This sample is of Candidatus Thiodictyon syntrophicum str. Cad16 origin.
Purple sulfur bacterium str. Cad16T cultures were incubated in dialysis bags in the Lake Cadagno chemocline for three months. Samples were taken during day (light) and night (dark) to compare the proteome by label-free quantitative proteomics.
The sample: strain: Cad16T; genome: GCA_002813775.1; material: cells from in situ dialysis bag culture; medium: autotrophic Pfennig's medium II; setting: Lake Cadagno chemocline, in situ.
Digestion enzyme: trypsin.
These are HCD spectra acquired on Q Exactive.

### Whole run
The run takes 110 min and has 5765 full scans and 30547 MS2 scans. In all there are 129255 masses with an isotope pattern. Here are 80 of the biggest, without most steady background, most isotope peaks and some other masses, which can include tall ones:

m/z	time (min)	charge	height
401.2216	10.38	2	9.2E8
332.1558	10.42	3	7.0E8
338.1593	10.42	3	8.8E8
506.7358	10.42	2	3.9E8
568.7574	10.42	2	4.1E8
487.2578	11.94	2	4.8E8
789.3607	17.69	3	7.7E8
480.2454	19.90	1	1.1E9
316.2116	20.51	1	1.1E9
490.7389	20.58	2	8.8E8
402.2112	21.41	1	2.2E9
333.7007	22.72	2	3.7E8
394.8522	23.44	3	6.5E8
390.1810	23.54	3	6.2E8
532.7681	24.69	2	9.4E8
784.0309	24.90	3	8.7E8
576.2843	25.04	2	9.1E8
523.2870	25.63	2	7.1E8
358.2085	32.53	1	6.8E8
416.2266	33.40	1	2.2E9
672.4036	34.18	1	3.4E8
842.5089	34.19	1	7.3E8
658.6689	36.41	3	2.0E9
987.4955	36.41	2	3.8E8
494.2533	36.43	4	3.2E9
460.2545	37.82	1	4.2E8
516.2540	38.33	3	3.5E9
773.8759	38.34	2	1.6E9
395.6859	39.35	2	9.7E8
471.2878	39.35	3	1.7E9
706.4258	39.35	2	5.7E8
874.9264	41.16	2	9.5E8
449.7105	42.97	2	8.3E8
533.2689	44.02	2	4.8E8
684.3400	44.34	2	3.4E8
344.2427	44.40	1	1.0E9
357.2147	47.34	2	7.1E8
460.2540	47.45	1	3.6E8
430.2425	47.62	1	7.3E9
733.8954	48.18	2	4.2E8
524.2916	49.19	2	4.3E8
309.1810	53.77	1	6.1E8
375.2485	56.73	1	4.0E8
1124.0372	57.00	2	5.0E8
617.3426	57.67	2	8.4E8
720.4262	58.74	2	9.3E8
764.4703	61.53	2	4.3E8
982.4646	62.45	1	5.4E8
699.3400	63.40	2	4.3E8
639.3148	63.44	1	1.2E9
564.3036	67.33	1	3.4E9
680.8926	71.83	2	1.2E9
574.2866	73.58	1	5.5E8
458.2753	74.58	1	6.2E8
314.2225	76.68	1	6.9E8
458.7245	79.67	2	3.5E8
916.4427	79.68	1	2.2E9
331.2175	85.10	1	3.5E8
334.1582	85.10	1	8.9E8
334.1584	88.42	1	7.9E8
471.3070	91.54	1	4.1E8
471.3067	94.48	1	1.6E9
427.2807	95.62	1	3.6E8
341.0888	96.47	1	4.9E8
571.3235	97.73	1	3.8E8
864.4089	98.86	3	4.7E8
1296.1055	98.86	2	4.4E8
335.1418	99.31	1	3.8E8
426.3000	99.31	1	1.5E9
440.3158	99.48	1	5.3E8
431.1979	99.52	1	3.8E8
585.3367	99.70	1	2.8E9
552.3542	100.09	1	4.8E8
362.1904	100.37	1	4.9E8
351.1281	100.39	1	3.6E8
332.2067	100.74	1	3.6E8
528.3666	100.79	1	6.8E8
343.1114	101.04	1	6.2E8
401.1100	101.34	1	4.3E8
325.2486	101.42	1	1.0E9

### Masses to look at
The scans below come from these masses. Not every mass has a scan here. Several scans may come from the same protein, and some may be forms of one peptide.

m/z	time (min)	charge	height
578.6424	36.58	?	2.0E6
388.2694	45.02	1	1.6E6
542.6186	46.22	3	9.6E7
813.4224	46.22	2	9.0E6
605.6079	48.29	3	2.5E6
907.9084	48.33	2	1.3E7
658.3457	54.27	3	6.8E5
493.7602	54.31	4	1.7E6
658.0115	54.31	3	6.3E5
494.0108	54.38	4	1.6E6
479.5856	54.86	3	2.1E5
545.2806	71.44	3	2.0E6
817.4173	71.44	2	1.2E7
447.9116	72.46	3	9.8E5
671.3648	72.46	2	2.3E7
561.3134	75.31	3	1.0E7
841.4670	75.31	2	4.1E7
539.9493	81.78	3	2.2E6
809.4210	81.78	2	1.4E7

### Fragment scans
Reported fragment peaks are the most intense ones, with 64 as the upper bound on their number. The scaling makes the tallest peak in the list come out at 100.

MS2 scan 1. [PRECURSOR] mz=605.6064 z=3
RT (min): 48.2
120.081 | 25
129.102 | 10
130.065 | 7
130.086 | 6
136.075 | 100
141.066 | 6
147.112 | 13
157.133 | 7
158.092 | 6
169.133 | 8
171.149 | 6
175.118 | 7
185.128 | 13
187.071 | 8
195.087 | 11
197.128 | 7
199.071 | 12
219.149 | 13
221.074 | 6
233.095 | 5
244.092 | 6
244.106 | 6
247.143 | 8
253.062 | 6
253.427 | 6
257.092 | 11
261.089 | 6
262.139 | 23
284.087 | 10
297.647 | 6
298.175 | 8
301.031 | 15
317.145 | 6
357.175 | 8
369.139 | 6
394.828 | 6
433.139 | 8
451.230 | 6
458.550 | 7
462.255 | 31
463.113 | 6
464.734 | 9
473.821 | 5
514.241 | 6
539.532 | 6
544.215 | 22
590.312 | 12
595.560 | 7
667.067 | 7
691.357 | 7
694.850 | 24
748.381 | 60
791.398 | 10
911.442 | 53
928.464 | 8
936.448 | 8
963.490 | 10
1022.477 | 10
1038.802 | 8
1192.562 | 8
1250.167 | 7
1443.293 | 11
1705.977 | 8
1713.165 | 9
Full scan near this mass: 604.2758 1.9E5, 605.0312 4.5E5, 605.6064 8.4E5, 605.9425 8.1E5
What each peak is:
- immonium Y, 136.075
- y7, 748.381
- y8, 911.442
- y4, 462.255
- y2, 262.139
- y1, 147.112
- b2, 185.128
- y5, 590.312
- y1-H2O, 129.102
- y9-H2O, 1022.477
- int MEGD, 433.139
- int EG, 187.071
- a2, 157.133
- y6, 691.357
- int TQS, 317.145
- y1-NH3, 130.086
- int GDA, 244.092
- int ME, 261.089
- int ME-CO, 233.095
Hits:
- LAMEGDASEYGTQSIDK 99%
Protein: Elongation factor Tu (tuf, A0A2K8UDK2, Candidatus Thiodictyon)

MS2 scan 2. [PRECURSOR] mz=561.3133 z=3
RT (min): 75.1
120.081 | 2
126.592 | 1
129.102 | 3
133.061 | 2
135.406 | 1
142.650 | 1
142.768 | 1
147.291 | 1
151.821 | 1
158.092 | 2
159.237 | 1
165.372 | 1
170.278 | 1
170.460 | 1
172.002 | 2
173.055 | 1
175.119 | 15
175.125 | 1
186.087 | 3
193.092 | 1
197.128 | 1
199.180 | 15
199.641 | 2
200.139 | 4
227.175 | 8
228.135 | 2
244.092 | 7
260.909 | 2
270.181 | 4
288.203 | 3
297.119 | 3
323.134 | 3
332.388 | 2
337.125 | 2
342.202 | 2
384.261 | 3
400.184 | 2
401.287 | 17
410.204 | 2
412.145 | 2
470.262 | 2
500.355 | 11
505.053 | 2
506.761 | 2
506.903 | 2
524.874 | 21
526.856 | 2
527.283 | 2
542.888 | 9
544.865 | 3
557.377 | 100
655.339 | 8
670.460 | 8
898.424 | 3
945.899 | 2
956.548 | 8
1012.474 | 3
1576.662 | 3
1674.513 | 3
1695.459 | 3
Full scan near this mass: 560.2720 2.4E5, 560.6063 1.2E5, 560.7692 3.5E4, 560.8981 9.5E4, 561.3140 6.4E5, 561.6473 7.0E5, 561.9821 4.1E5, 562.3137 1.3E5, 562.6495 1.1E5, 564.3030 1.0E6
What each peak is:
- y5, 557.377
- y3, 401.287
- y1, 175.119
- a2, 199.180
- y4, 500.355
- b2, 227.175
- b6, 655.339
- y6, 670.460
- y9, 956.548
- int DQ, 244.092
- int IGV, 270.181
- int NI-CO, 200.139
- y3-NH3, 384.261
- int QG, 186.087
- b9, 898.424
- b10, 1012.474
- y2, 288.203
- b3, 342.202
- b5, 527.283
- int NI, 228.135
- int GDNI, 400.184
- b4, 470.262
- y1-NH3, 158.092
- int GD, 173.055
Hits:
- LLDQGQAGDNIGVLLR 99%
Protein: Elongation factor Tu (tuf, A0A2K8UDK2, Candidatus Thiodictyon)

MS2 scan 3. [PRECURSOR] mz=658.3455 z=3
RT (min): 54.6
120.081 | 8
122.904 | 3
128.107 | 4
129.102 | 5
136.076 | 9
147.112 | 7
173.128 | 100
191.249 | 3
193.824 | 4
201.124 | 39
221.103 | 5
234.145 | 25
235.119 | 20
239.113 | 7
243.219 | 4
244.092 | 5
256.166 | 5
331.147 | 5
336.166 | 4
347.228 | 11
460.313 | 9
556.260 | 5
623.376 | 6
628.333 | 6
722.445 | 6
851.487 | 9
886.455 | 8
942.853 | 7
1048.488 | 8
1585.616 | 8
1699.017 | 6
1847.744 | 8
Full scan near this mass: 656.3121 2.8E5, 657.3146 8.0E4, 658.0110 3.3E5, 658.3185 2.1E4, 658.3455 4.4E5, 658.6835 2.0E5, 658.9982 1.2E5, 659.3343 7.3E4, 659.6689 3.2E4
What each peak is:
- a2, 173.128
- b2, 201.124
- y2, 234.145
- int PH, 235.119
- y3, 347.228
- y4, 460.313
- immonium Y, 136.076
- y7, 851.487
- y15++, 886.455
- immonium F, 120.081
- int HT, 239.113
- y1, 147.112
- y5, 623.376
- y6, 722.445
- y1-H2O, 129.102
- int HT-H2O, 221.103
- int TPH, 336.166
Hits:
- SITPHTHFEAEVYILSK via the M+1 peak 99%
Protein: Elongation factor Tu (tuf, A0A2K8UDK2, Candidatus Thiodictyon)

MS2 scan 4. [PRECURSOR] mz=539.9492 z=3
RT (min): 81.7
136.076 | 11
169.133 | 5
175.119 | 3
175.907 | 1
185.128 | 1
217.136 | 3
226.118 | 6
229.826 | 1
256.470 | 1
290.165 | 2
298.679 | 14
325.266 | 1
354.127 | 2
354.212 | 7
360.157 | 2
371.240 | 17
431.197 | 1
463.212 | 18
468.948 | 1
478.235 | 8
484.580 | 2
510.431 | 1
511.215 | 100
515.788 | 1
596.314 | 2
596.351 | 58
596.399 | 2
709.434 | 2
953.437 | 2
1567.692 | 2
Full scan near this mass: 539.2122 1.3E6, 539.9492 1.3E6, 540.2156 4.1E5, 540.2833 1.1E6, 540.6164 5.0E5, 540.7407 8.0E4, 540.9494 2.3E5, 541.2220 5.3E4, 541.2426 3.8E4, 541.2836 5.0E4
What each peak is:
- y5, 596.351
- y3, 371.240
- y5++, 298.679
- immonium Y, 136.076
- y3-NH3, 354.212
- int PQ, 226.118
- y1, 175.119
- a2, 217.136
- y6, 709.434
- b3, 360.157
- y5-NH3++, 290.165
- b4, 431.197
- int AI, 185.128
Hits:
- LMDAIDSYIPQPVR 90%
Protein: Elongation factor Tu (tuf, A0A2K8UDK2, Candidatus Thiodictyon)

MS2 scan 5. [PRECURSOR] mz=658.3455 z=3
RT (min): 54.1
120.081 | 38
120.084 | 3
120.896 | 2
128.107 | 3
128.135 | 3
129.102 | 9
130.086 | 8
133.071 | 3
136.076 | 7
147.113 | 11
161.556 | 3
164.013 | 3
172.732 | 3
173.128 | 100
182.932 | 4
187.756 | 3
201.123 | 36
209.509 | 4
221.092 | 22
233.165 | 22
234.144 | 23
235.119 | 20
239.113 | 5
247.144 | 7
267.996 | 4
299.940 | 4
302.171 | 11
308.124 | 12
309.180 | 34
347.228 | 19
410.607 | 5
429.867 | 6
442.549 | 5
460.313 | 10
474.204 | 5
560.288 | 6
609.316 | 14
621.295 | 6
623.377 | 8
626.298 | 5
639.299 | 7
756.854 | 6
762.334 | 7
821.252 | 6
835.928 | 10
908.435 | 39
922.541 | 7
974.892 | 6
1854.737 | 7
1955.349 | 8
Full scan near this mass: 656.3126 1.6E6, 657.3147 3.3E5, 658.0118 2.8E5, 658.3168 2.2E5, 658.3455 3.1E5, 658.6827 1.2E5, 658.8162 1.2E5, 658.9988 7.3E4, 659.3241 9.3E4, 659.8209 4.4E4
What each peak is:
- a2, 173.128
- immonium F, 120.081
- b2, 201.123
- y2, 234.144
- int PH, 235.119
- y3, 347.228
- b3, 302.171
- y1, 147.113
- y4, 460.313
- y14++, 835.928
- y1-H2O, 129.102
- y5, 623.377
- y1-NH3, 130.086
- immonium Y, 136.076
- b13++, 756.854
- int HT, 239.113
Hits:
- SITPHTHFEAEVYILSK via the M+1 peak 99%
Protein: Elongation factor Tu (tuf, A0A2K8UDK2, Candidatus Thiodictyon)

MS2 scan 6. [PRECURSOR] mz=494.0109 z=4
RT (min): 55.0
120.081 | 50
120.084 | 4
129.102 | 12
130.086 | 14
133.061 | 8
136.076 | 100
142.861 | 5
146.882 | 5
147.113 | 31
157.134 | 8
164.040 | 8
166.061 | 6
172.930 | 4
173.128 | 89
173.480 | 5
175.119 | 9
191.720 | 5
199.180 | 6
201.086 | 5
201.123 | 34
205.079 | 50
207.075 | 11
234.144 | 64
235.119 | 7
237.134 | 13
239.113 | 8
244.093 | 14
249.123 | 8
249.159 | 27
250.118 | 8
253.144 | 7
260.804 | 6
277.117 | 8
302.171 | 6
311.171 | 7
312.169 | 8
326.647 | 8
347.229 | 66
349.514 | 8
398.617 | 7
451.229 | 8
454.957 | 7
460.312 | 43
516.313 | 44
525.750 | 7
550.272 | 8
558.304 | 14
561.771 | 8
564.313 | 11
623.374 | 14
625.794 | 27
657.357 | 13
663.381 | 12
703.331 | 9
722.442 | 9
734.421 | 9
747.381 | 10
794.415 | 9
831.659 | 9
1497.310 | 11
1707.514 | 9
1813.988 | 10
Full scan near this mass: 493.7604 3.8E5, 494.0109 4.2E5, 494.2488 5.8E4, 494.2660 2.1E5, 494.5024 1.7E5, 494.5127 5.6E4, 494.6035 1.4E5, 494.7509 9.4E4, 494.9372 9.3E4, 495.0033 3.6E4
What each peak is:
- immonium Y, 136.076
- a2, 173.128
- y3, 347.229
- y2, 234.144
- immonium F, 120.081
- y4, 460.312
- b2, 201.123
- y1, 147.113
- b11++, 625.794
- y1-NH3, 130.086
- y5, 623.374
- y1-H2O, 129.102
- y6, 722.442
- int FE, 277.117
- int FE-CO, 249.123
- int HT, 239.113
- b9++, 525.750
- int PH, 235.119
- b3, 302.171
- int EA, 201.086
Hits:
- SITPHTHFEAEVYILSK via the M+1 peak 99%
Protein: Elongation factor Tu (tuf, A0A2K8UDK2, Candidatus Thiodictyon)

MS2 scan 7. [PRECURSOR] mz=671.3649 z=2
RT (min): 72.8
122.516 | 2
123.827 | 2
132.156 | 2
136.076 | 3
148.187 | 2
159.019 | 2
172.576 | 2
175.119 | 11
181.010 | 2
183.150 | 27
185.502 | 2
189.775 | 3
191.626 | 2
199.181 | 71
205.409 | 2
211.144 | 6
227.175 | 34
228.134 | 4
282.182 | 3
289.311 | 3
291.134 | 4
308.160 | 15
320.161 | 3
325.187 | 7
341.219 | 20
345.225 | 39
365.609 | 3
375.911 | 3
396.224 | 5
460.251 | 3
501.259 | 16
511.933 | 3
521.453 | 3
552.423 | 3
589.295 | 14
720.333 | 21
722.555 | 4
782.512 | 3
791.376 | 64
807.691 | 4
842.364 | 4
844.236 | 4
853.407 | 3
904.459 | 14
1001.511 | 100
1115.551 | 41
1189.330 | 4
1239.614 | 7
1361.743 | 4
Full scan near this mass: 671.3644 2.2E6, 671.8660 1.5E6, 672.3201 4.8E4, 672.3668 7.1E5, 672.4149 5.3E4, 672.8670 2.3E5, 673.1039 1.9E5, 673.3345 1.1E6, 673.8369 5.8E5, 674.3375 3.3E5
What each peak is:
- y9, 1001.511
- a2, 199.181
- y7, 791.376
- y10, 1115.551
- y3, 345.225
- b2, 227.175
- int PI-CO, 183.150
- y6, 720.333
- b3, 341.219
- y9++, 501.259
- y8, 904.459
- y5, 589.295
- y1, 175.119
- int INP, 325.187
- int PI, 211.144
- int NPIA, 396.224
- int IN, 228.134
- int PIA, 282.182
- y4, 460.251
Hits:
- LINPIAMEDGLR 99%
Protein: Elongation factor Tu (tuf, A0A2K8UDK2, Candidatus Thiodictyon)

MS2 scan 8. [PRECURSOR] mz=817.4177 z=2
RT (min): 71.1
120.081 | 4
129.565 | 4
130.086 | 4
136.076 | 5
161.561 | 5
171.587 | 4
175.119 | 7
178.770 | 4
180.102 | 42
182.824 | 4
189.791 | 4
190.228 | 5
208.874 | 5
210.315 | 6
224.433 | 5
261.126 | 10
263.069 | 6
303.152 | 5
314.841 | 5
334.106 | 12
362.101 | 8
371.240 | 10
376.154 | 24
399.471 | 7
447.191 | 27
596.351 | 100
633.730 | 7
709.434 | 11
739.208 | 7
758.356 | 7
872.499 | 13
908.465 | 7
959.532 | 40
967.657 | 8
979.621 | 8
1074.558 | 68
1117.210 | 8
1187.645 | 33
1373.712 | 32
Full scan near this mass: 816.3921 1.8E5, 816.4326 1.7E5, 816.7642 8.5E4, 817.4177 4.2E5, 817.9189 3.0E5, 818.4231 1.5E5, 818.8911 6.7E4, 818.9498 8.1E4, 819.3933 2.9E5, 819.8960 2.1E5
Against scan 4, the neutral mass is about 16.00 Da heavier. The peaks in common include that scan's y1, y3, y5 and y6. Shifted by that mass: scan 4's b3 to 376.154, b4 to 447.191.
What each peak is:
- y5, 596.351
- y9, 1074.558
- y8, 959.532
- y10, 1187.645
- y12, 1373.712
- b4, 447.191
- b3, 376.154
- y7, 872.499
- int M(+15.99)DA, 334.106
- y6, 709.434
- y3, 371.240
- b2, 261.126
- y1, 175.119
- int M(+15.99)D, 263.069
- immonium Y, 136.076
Hits:
- LM(+15.99)DAIDSYIPQPVR 99%
Protein: Elongation factor Tu (tuf, A0A2K8UDK2, Candidatus Thiodictyon)

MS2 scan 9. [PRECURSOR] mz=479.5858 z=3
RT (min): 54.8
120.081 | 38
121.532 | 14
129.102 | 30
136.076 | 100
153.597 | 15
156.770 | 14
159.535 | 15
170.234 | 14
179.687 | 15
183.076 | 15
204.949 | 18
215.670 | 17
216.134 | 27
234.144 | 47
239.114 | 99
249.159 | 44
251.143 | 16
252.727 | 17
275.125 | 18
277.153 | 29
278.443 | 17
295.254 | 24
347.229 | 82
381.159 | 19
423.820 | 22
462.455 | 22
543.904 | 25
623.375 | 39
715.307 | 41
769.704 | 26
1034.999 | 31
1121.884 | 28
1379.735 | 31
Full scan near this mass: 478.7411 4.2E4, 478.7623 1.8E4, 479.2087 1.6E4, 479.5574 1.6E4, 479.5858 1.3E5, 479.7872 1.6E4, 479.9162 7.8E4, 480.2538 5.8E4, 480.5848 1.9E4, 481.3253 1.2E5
What each peak is:
- immonium Y, 136.076
- b2, 239.114
- y3, 347.229
- y2, 234.144
- int YI-CO, 249.159
- b6, 715.307
- y5, 623.375
- immonium F, 120.081
- y1-H2O, 129.102
- int YI, 277.153
- y2-H2O, 216.134
Hits:
- THFEAEVYILSK 90%
Protein: Elongation factor Tu (tuf, A0A2K8UDK2, Candidatus Thiodictyon)

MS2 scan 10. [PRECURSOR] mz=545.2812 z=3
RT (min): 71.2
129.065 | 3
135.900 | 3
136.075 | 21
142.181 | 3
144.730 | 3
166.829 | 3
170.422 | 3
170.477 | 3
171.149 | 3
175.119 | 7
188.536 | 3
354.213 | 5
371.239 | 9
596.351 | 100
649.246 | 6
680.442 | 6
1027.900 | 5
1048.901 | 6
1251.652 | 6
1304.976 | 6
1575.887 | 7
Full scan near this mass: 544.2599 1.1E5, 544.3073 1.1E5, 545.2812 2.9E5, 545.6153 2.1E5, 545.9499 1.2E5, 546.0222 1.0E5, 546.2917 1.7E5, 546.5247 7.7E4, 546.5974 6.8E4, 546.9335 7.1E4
The same neutral mass as scan 8, in a different charge state and at about the same time. Recurring here: that scan's y1, y3 and y5.
What each peak is:
- y5, 596.351
- immonium Y, 136.075
- y3, 371.239
- y1, 175.119
- y3-NH3, 354.213
Hits:
- LM(+15.99)DAIDSYIPQPVR 60%
Protein: Elongation factor Tu (tuf, A0A2K8UDK2, Candidatus Thiodictyon), if the peptide is right

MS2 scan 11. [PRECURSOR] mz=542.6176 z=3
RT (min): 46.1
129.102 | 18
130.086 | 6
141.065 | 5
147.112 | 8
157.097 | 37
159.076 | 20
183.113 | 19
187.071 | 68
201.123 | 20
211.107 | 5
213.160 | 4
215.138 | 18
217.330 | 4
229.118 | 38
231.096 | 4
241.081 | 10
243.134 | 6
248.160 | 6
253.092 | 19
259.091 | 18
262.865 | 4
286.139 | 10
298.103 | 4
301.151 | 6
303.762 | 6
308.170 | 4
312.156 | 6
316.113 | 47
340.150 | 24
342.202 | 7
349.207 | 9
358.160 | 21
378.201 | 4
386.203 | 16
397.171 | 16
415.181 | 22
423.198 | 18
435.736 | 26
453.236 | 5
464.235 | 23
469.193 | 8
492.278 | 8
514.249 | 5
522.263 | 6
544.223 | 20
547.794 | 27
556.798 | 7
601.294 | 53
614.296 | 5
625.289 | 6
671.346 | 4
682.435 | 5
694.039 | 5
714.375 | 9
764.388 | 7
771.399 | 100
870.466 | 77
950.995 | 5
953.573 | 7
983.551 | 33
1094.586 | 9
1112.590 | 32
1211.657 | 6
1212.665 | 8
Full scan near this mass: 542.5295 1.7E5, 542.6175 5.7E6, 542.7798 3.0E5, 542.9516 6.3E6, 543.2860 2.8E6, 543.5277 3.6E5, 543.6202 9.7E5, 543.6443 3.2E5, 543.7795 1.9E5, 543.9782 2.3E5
What each peak is:
- y7, 771.399
- y8, 870.466
- int GE, 187.071
- y5, 601.294
- int GEE, 316.113
- int EV, 229.118
- b2, 157.097
- y9, 983.551
- y10, 1112.590
- y10-H2O++, 547.794
- y8++, 435.736
- int EEV-H2O, 340.150
- y4, 464.235
- b4, 415.181
- int EEV, 358.160
- int GE-CO, 159.076
- int EV-CO, 201.123
- int HD, 253.092
- int GIHD, 423.198
- int EE, 259.091
- a2, 129.102
- int EI-CO, 215.138
- y7++, 386.203
- b4-H2O, 397.171
- b3, 286.139
- int EE-H2O, 241.081
- y3, 349.207
- y10-H2O, 1094.586
- y6, 714.375
- y1, 147.112
- y11 isotope, 1212.665
- y9++, 492.278
- y10++, 556.798
- int VEI, 342.202
- int EI, 243.134
- y2, 248.160
- y1-NH3, 130.086
- y5++, 301.151
- y11, 1211.657
- b5, 514.249
- int EV-H2O, 211.107
- int GIH, 308.170
- int IV, 213.160
- int EE-CO, 231.096
- int GEE-H2O, 298.103
Hits:
- VGEEVEIVGIHDTTK 99%
Protein: Elongation factor Tu (tuf, A0A2K8UDK2, Candidatus Thiodictyon)

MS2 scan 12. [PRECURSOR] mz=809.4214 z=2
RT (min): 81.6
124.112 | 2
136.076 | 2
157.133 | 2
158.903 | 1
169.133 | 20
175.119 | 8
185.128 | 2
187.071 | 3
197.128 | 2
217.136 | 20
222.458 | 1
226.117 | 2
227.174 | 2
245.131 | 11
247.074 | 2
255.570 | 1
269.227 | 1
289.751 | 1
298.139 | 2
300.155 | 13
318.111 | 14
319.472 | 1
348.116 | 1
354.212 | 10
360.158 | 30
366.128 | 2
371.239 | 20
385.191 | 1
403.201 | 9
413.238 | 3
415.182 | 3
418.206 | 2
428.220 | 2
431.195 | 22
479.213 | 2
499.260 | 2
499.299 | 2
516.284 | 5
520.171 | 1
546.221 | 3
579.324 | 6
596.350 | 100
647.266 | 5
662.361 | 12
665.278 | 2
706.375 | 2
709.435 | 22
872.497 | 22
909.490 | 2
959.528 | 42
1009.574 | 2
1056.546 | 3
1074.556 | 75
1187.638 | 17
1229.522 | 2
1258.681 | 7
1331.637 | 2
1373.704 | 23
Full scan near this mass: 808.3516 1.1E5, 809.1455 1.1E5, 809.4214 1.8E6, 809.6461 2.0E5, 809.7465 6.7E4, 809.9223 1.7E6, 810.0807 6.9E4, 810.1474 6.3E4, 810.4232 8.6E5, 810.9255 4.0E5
Same neutral mass as scan 4, in a different charge state and at about the same time. Shared peaks include scan 4's b3, b4, y1, y3, y5 and y6.
What each peak is:
- y5, 596.350
- y9, 1074.556
- y8, 959.528
- b3, 360.158
- y12, 1373.704
- y7, 872.497
- y6, 709.435
- b4, 431.195
- y3, 371.239
- a2, 217.136
- int PV-CO, 169.133
- y10, 1187.638
- int MDA, 318.111
- int DAI, 300.155
- b2, 245.131
- y3-NH3, 354.212
- a4, 403.201
- y1, 175.119
- y11, 1258.681
- y5-NH3, 579.324
- int DAID, 415.182
- int DA, 187.071
- y9-H2O, 1056.546
- int MD, 247.074
- int AI-CO, 157.133
- int PV, 197.128
- int PQ, 226.117
- int IDSY, 479.213
- int DSY, 366.128
- int AI, 185.128
- y4, 499.299
- immonium Y, 136.076
- int DSY-H2O, 348.116
Hits:
- LMDAIDSYIPQPVR 99%
Protein: Elongation factor Tu (tuf, A0A2K8UDK2, Candidatus Thiodictyon)

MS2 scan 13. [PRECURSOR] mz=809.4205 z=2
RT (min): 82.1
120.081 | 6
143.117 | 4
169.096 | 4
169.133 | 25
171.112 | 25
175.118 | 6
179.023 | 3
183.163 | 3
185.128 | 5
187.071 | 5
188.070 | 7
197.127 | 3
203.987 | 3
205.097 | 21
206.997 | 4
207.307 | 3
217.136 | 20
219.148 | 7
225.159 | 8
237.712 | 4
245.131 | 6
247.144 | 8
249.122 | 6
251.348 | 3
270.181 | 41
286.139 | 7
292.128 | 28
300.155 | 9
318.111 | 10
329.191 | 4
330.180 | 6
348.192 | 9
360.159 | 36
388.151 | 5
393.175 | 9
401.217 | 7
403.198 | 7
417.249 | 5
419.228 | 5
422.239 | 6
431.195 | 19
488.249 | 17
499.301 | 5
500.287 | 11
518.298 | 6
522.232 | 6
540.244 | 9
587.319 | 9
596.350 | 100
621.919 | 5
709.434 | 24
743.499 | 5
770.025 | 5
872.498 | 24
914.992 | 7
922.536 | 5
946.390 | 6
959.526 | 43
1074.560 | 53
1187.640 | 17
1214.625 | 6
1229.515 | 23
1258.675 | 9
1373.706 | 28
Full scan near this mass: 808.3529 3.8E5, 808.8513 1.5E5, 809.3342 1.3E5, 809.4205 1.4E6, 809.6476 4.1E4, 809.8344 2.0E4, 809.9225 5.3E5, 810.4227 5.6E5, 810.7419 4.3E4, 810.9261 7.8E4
Same neutral mass as scan 4, in a different charge state and at about the same time. Recurring here: that scan's b3, b4, y1, y5 and y6.
What each peak is:
- y5, 596.350
- y9, 1074.560
- y8, 959.526
- b3, 360.159
- y12, 1373.706
- int PV-CO, 169.133
- y6, 709.434
- y7, 872.498
- a2, 217.136
- b4, 431.195
- y10, 1187.640
- int MDA, 318.111
- int DAI, 300.155
- y11, 1258.675
- a4, 403.198
- b2, 245.131
- int PQPV, 422.239
- y1, 175.118
- int AI, 185.128
- y4, 499.301
- int DA, 187.071
- int PV, 197.127
Hits:
- LMDAIDSYIPQPVR 99%
Protein: Elongation factor Tu (tuf, A0A2K8UDK2, Candidatus Thiodictyon)

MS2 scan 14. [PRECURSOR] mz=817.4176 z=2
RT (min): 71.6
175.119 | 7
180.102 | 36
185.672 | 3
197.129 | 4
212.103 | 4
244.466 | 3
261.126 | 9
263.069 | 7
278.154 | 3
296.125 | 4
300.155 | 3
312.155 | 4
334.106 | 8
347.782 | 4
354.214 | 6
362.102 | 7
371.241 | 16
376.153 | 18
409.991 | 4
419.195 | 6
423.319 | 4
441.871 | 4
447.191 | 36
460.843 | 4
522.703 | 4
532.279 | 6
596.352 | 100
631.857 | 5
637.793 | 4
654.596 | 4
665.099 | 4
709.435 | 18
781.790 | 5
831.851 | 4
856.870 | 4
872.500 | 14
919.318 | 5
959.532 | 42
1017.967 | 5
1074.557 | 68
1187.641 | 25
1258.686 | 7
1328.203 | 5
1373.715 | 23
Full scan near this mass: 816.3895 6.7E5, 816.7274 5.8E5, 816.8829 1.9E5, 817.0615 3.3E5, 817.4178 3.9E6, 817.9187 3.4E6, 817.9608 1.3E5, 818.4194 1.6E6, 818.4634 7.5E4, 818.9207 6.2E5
Same precursor as scan 8. Shared peaks include scan 8's y3, y5, y6, y7, y8, y9, y10 and y12.
What each peak is:
- y5, 596.352
- y9, 1074.557
- y8, 959.532
- b4, 447.191
- y10, 1187.641
- y12, 1373.715
- b3, 376.153
- y6, 709.435
- y3, 371.241
- y7, 872.500
- b2, 261.126
- int M(+15.99)DA, 334.106
- int M(+15.99)D, 263.069
- y11, 1258.686
- y1, 175.119
- y3-NH3, 354.214
- a4, 419.195
- b2-CH4SO, 197.129
- b3-CH4SO, 312.155
- int DAI, 300.155
Hits:
- LM(+15.99)DAIDSYIPQPVR 99%
Protein: Elongation factor Tu (tuf, A0A2K8UDK2, Candidatus Thiodictyon)

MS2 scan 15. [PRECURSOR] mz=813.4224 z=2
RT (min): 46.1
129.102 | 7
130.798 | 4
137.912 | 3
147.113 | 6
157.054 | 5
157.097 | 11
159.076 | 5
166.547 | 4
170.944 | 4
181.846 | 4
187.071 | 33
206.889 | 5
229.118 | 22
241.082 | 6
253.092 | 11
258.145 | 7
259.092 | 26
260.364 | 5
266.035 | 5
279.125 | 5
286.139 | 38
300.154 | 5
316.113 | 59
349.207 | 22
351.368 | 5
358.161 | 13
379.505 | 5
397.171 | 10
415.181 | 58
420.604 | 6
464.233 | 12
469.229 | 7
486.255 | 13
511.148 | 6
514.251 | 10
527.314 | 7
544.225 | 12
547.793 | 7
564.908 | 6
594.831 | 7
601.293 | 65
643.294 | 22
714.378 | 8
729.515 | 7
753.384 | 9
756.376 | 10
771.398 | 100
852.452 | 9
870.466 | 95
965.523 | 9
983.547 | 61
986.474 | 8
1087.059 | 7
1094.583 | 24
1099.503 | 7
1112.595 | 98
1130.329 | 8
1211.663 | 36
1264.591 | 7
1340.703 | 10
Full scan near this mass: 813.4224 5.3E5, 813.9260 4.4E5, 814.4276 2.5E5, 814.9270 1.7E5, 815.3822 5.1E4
Same neutral mass as scan 11, in a different charge state and at about the same time. Shared peaks include scan 11's y4, y5, y6, y7, y8, y9, y10 and y11.
What each peak is:
- y7, 771.398
- y10, 1112.595
- y8, 870.466
- y5, 601.293
- y9, 983.547
- int GEE, 316.113
- b4, 415.181
- b3, 286.139
- y11, 1211.663
- int GE, 187.071
- int EE, 259.092
- y10-H2O, 1094.583
- int EV, 229.118
- b6, 643.294
- y3, 349.207
- a5, 486.255
- int EEV, 358.161
- y4, 464.233
- int HD, 253.092
- b2, 157.097
- b5, 514.251
- y12, 1340.703
- b4-H2O, 397.171
- b7, 756.376
- y7-H2O, 753.384
- y8-H2O, 852.452
- y6, 714.378
- y10-H2O++, 547.793
- a3, 258.145
- a2, 129.102
- y1, 147.113
- int EE-H2O, 241.082
- int GE-CO, 159.076
Hits:
- VGEEVEIVGIHDTTK 99%
Protein: Elongation factor Tu (tuf, A0A2K8UDK2, Candidatus Thiodictyon)

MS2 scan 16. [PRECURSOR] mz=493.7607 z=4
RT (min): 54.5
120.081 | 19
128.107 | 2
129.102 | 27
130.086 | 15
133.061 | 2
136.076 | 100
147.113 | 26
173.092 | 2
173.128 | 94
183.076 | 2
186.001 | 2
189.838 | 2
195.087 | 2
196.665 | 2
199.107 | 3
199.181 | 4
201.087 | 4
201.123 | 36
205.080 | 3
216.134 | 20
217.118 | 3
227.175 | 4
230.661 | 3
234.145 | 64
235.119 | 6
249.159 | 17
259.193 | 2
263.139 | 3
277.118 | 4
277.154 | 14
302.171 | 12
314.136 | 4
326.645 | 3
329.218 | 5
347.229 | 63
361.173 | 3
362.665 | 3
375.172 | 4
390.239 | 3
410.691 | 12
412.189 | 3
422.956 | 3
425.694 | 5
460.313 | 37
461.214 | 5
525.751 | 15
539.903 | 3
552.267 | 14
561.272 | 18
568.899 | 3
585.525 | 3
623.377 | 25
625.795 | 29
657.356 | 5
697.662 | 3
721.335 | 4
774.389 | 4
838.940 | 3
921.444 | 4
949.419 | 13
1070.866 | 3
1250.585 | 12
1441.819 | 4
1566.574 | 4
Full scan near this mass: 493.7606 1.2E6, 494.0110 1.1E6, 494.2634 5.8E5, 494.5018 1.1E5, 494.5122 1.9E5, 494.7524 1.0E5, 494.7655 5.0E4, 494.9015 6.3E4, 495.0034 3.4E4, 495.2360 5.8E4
Compared with scan 9, the neutral mass is about 535.28 Da heavier. Shared peaks include that scan's y2, y3 and y5. Shifted by that mass: that scan's b2 to 774.389 (b7 here), b6 to 1250.585 (b11 here).
What each peak is:
- immonium Y, 136.076
- a2, 173.128
- y2, 234.145
- y3, 347.229
- y4, 460.313
- b2, 201.123
- b11++, 625.795
- y1-H2O, 129.102
- y1, 147.113
- y5, 623.377
- y2-H2O, 216.134
- immonium F, 120.081
- b10++, 561.272
- int YI-CO, 249.159
- y1-NH3, 130.086
- b9++, 525.751
- b10-H2O++, 552.267
- int YI, 277.154
- b11, 1250.585
- b3, 302.171
- int PH, 235.119
- y3-H2O, 329.218
- int EA, 201.087
- b7, 774.389
- int IL, 227.175
- int IL-CO, 199.181
- int FE, 277.118
- int YIL, 390.239
- int TP, 199.107
- y2-NH3, 217.118
- y4++, 230.661
- int VY, 263.139
- int EA-H2O, 183.076
- int EA-CO, 173.092
Hits:
- SITPHTHFEAEVYILSK 99%
Protein: Elongation factor Tu (tuf, A0A2K8UDK2, Candidatus Thiodictyon)

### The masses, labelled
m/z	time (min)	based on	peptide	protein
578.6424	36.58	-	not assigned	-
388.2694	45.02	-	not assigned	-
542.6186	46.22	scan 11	VGEEVEIVGIHDTTK	tuf
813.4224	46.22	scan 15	VGEEVEIVGIHDTTK	tuf
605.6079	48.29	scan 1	LAMEGDASEYGTQSIDK	tuf
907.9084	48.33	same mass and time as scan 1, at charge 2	LAMEGDASEYGTQSIDK	tuf
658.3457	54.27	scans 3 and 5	SITPHTHFEAEVYILSK via the M+1 peak	tuf
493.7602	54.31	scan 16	SITPHTHFEAEVYILSK	tuf
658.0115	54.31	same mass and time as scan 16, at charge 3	SITPHTHFEAEVYILSK	tuf
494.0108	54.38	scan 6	SITPHTHFEAEVYILSK via the M+1 peak	tuf
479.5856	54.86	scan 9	THFEAEVYILSK	tuf
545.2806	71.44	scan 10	LM(+15.99)DAIDSYIPQPVR (uncertain)	tuf, if the peptide is right
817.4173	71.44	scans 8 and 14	LM(+15.99)DAIDSYIPQPVR	tuf
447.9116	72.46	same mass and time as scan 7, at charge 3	LINPIAMEDGLR	tuf
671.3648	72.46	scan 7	LINPIAMEDGLR	tuf
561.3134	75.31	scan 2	LLDQGQAGDNIGVLLR	tuf
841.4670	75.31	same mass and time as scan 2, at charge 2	LLDQGQAGDNIGVLLR	tuf
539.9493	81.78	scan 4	LMDAIDSYIPQPVR	tuf
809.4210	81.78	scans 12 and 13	LMDAIDSYIPQPVR	tuf

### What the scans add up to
- Scans 1, 2, 3, 4, 5, 6, 7, 8, 9, 11, 12, 13, 14, 15 and 16: 7 peptides of Elongation factor Tu (tuf, A0A2K8UDK2, Candidatus Thiodictyon). These scans cover residues 177-207, 241-255, 267-282, 300-316 and 365-376 of its 396 residues. Scan 10 may belong here too.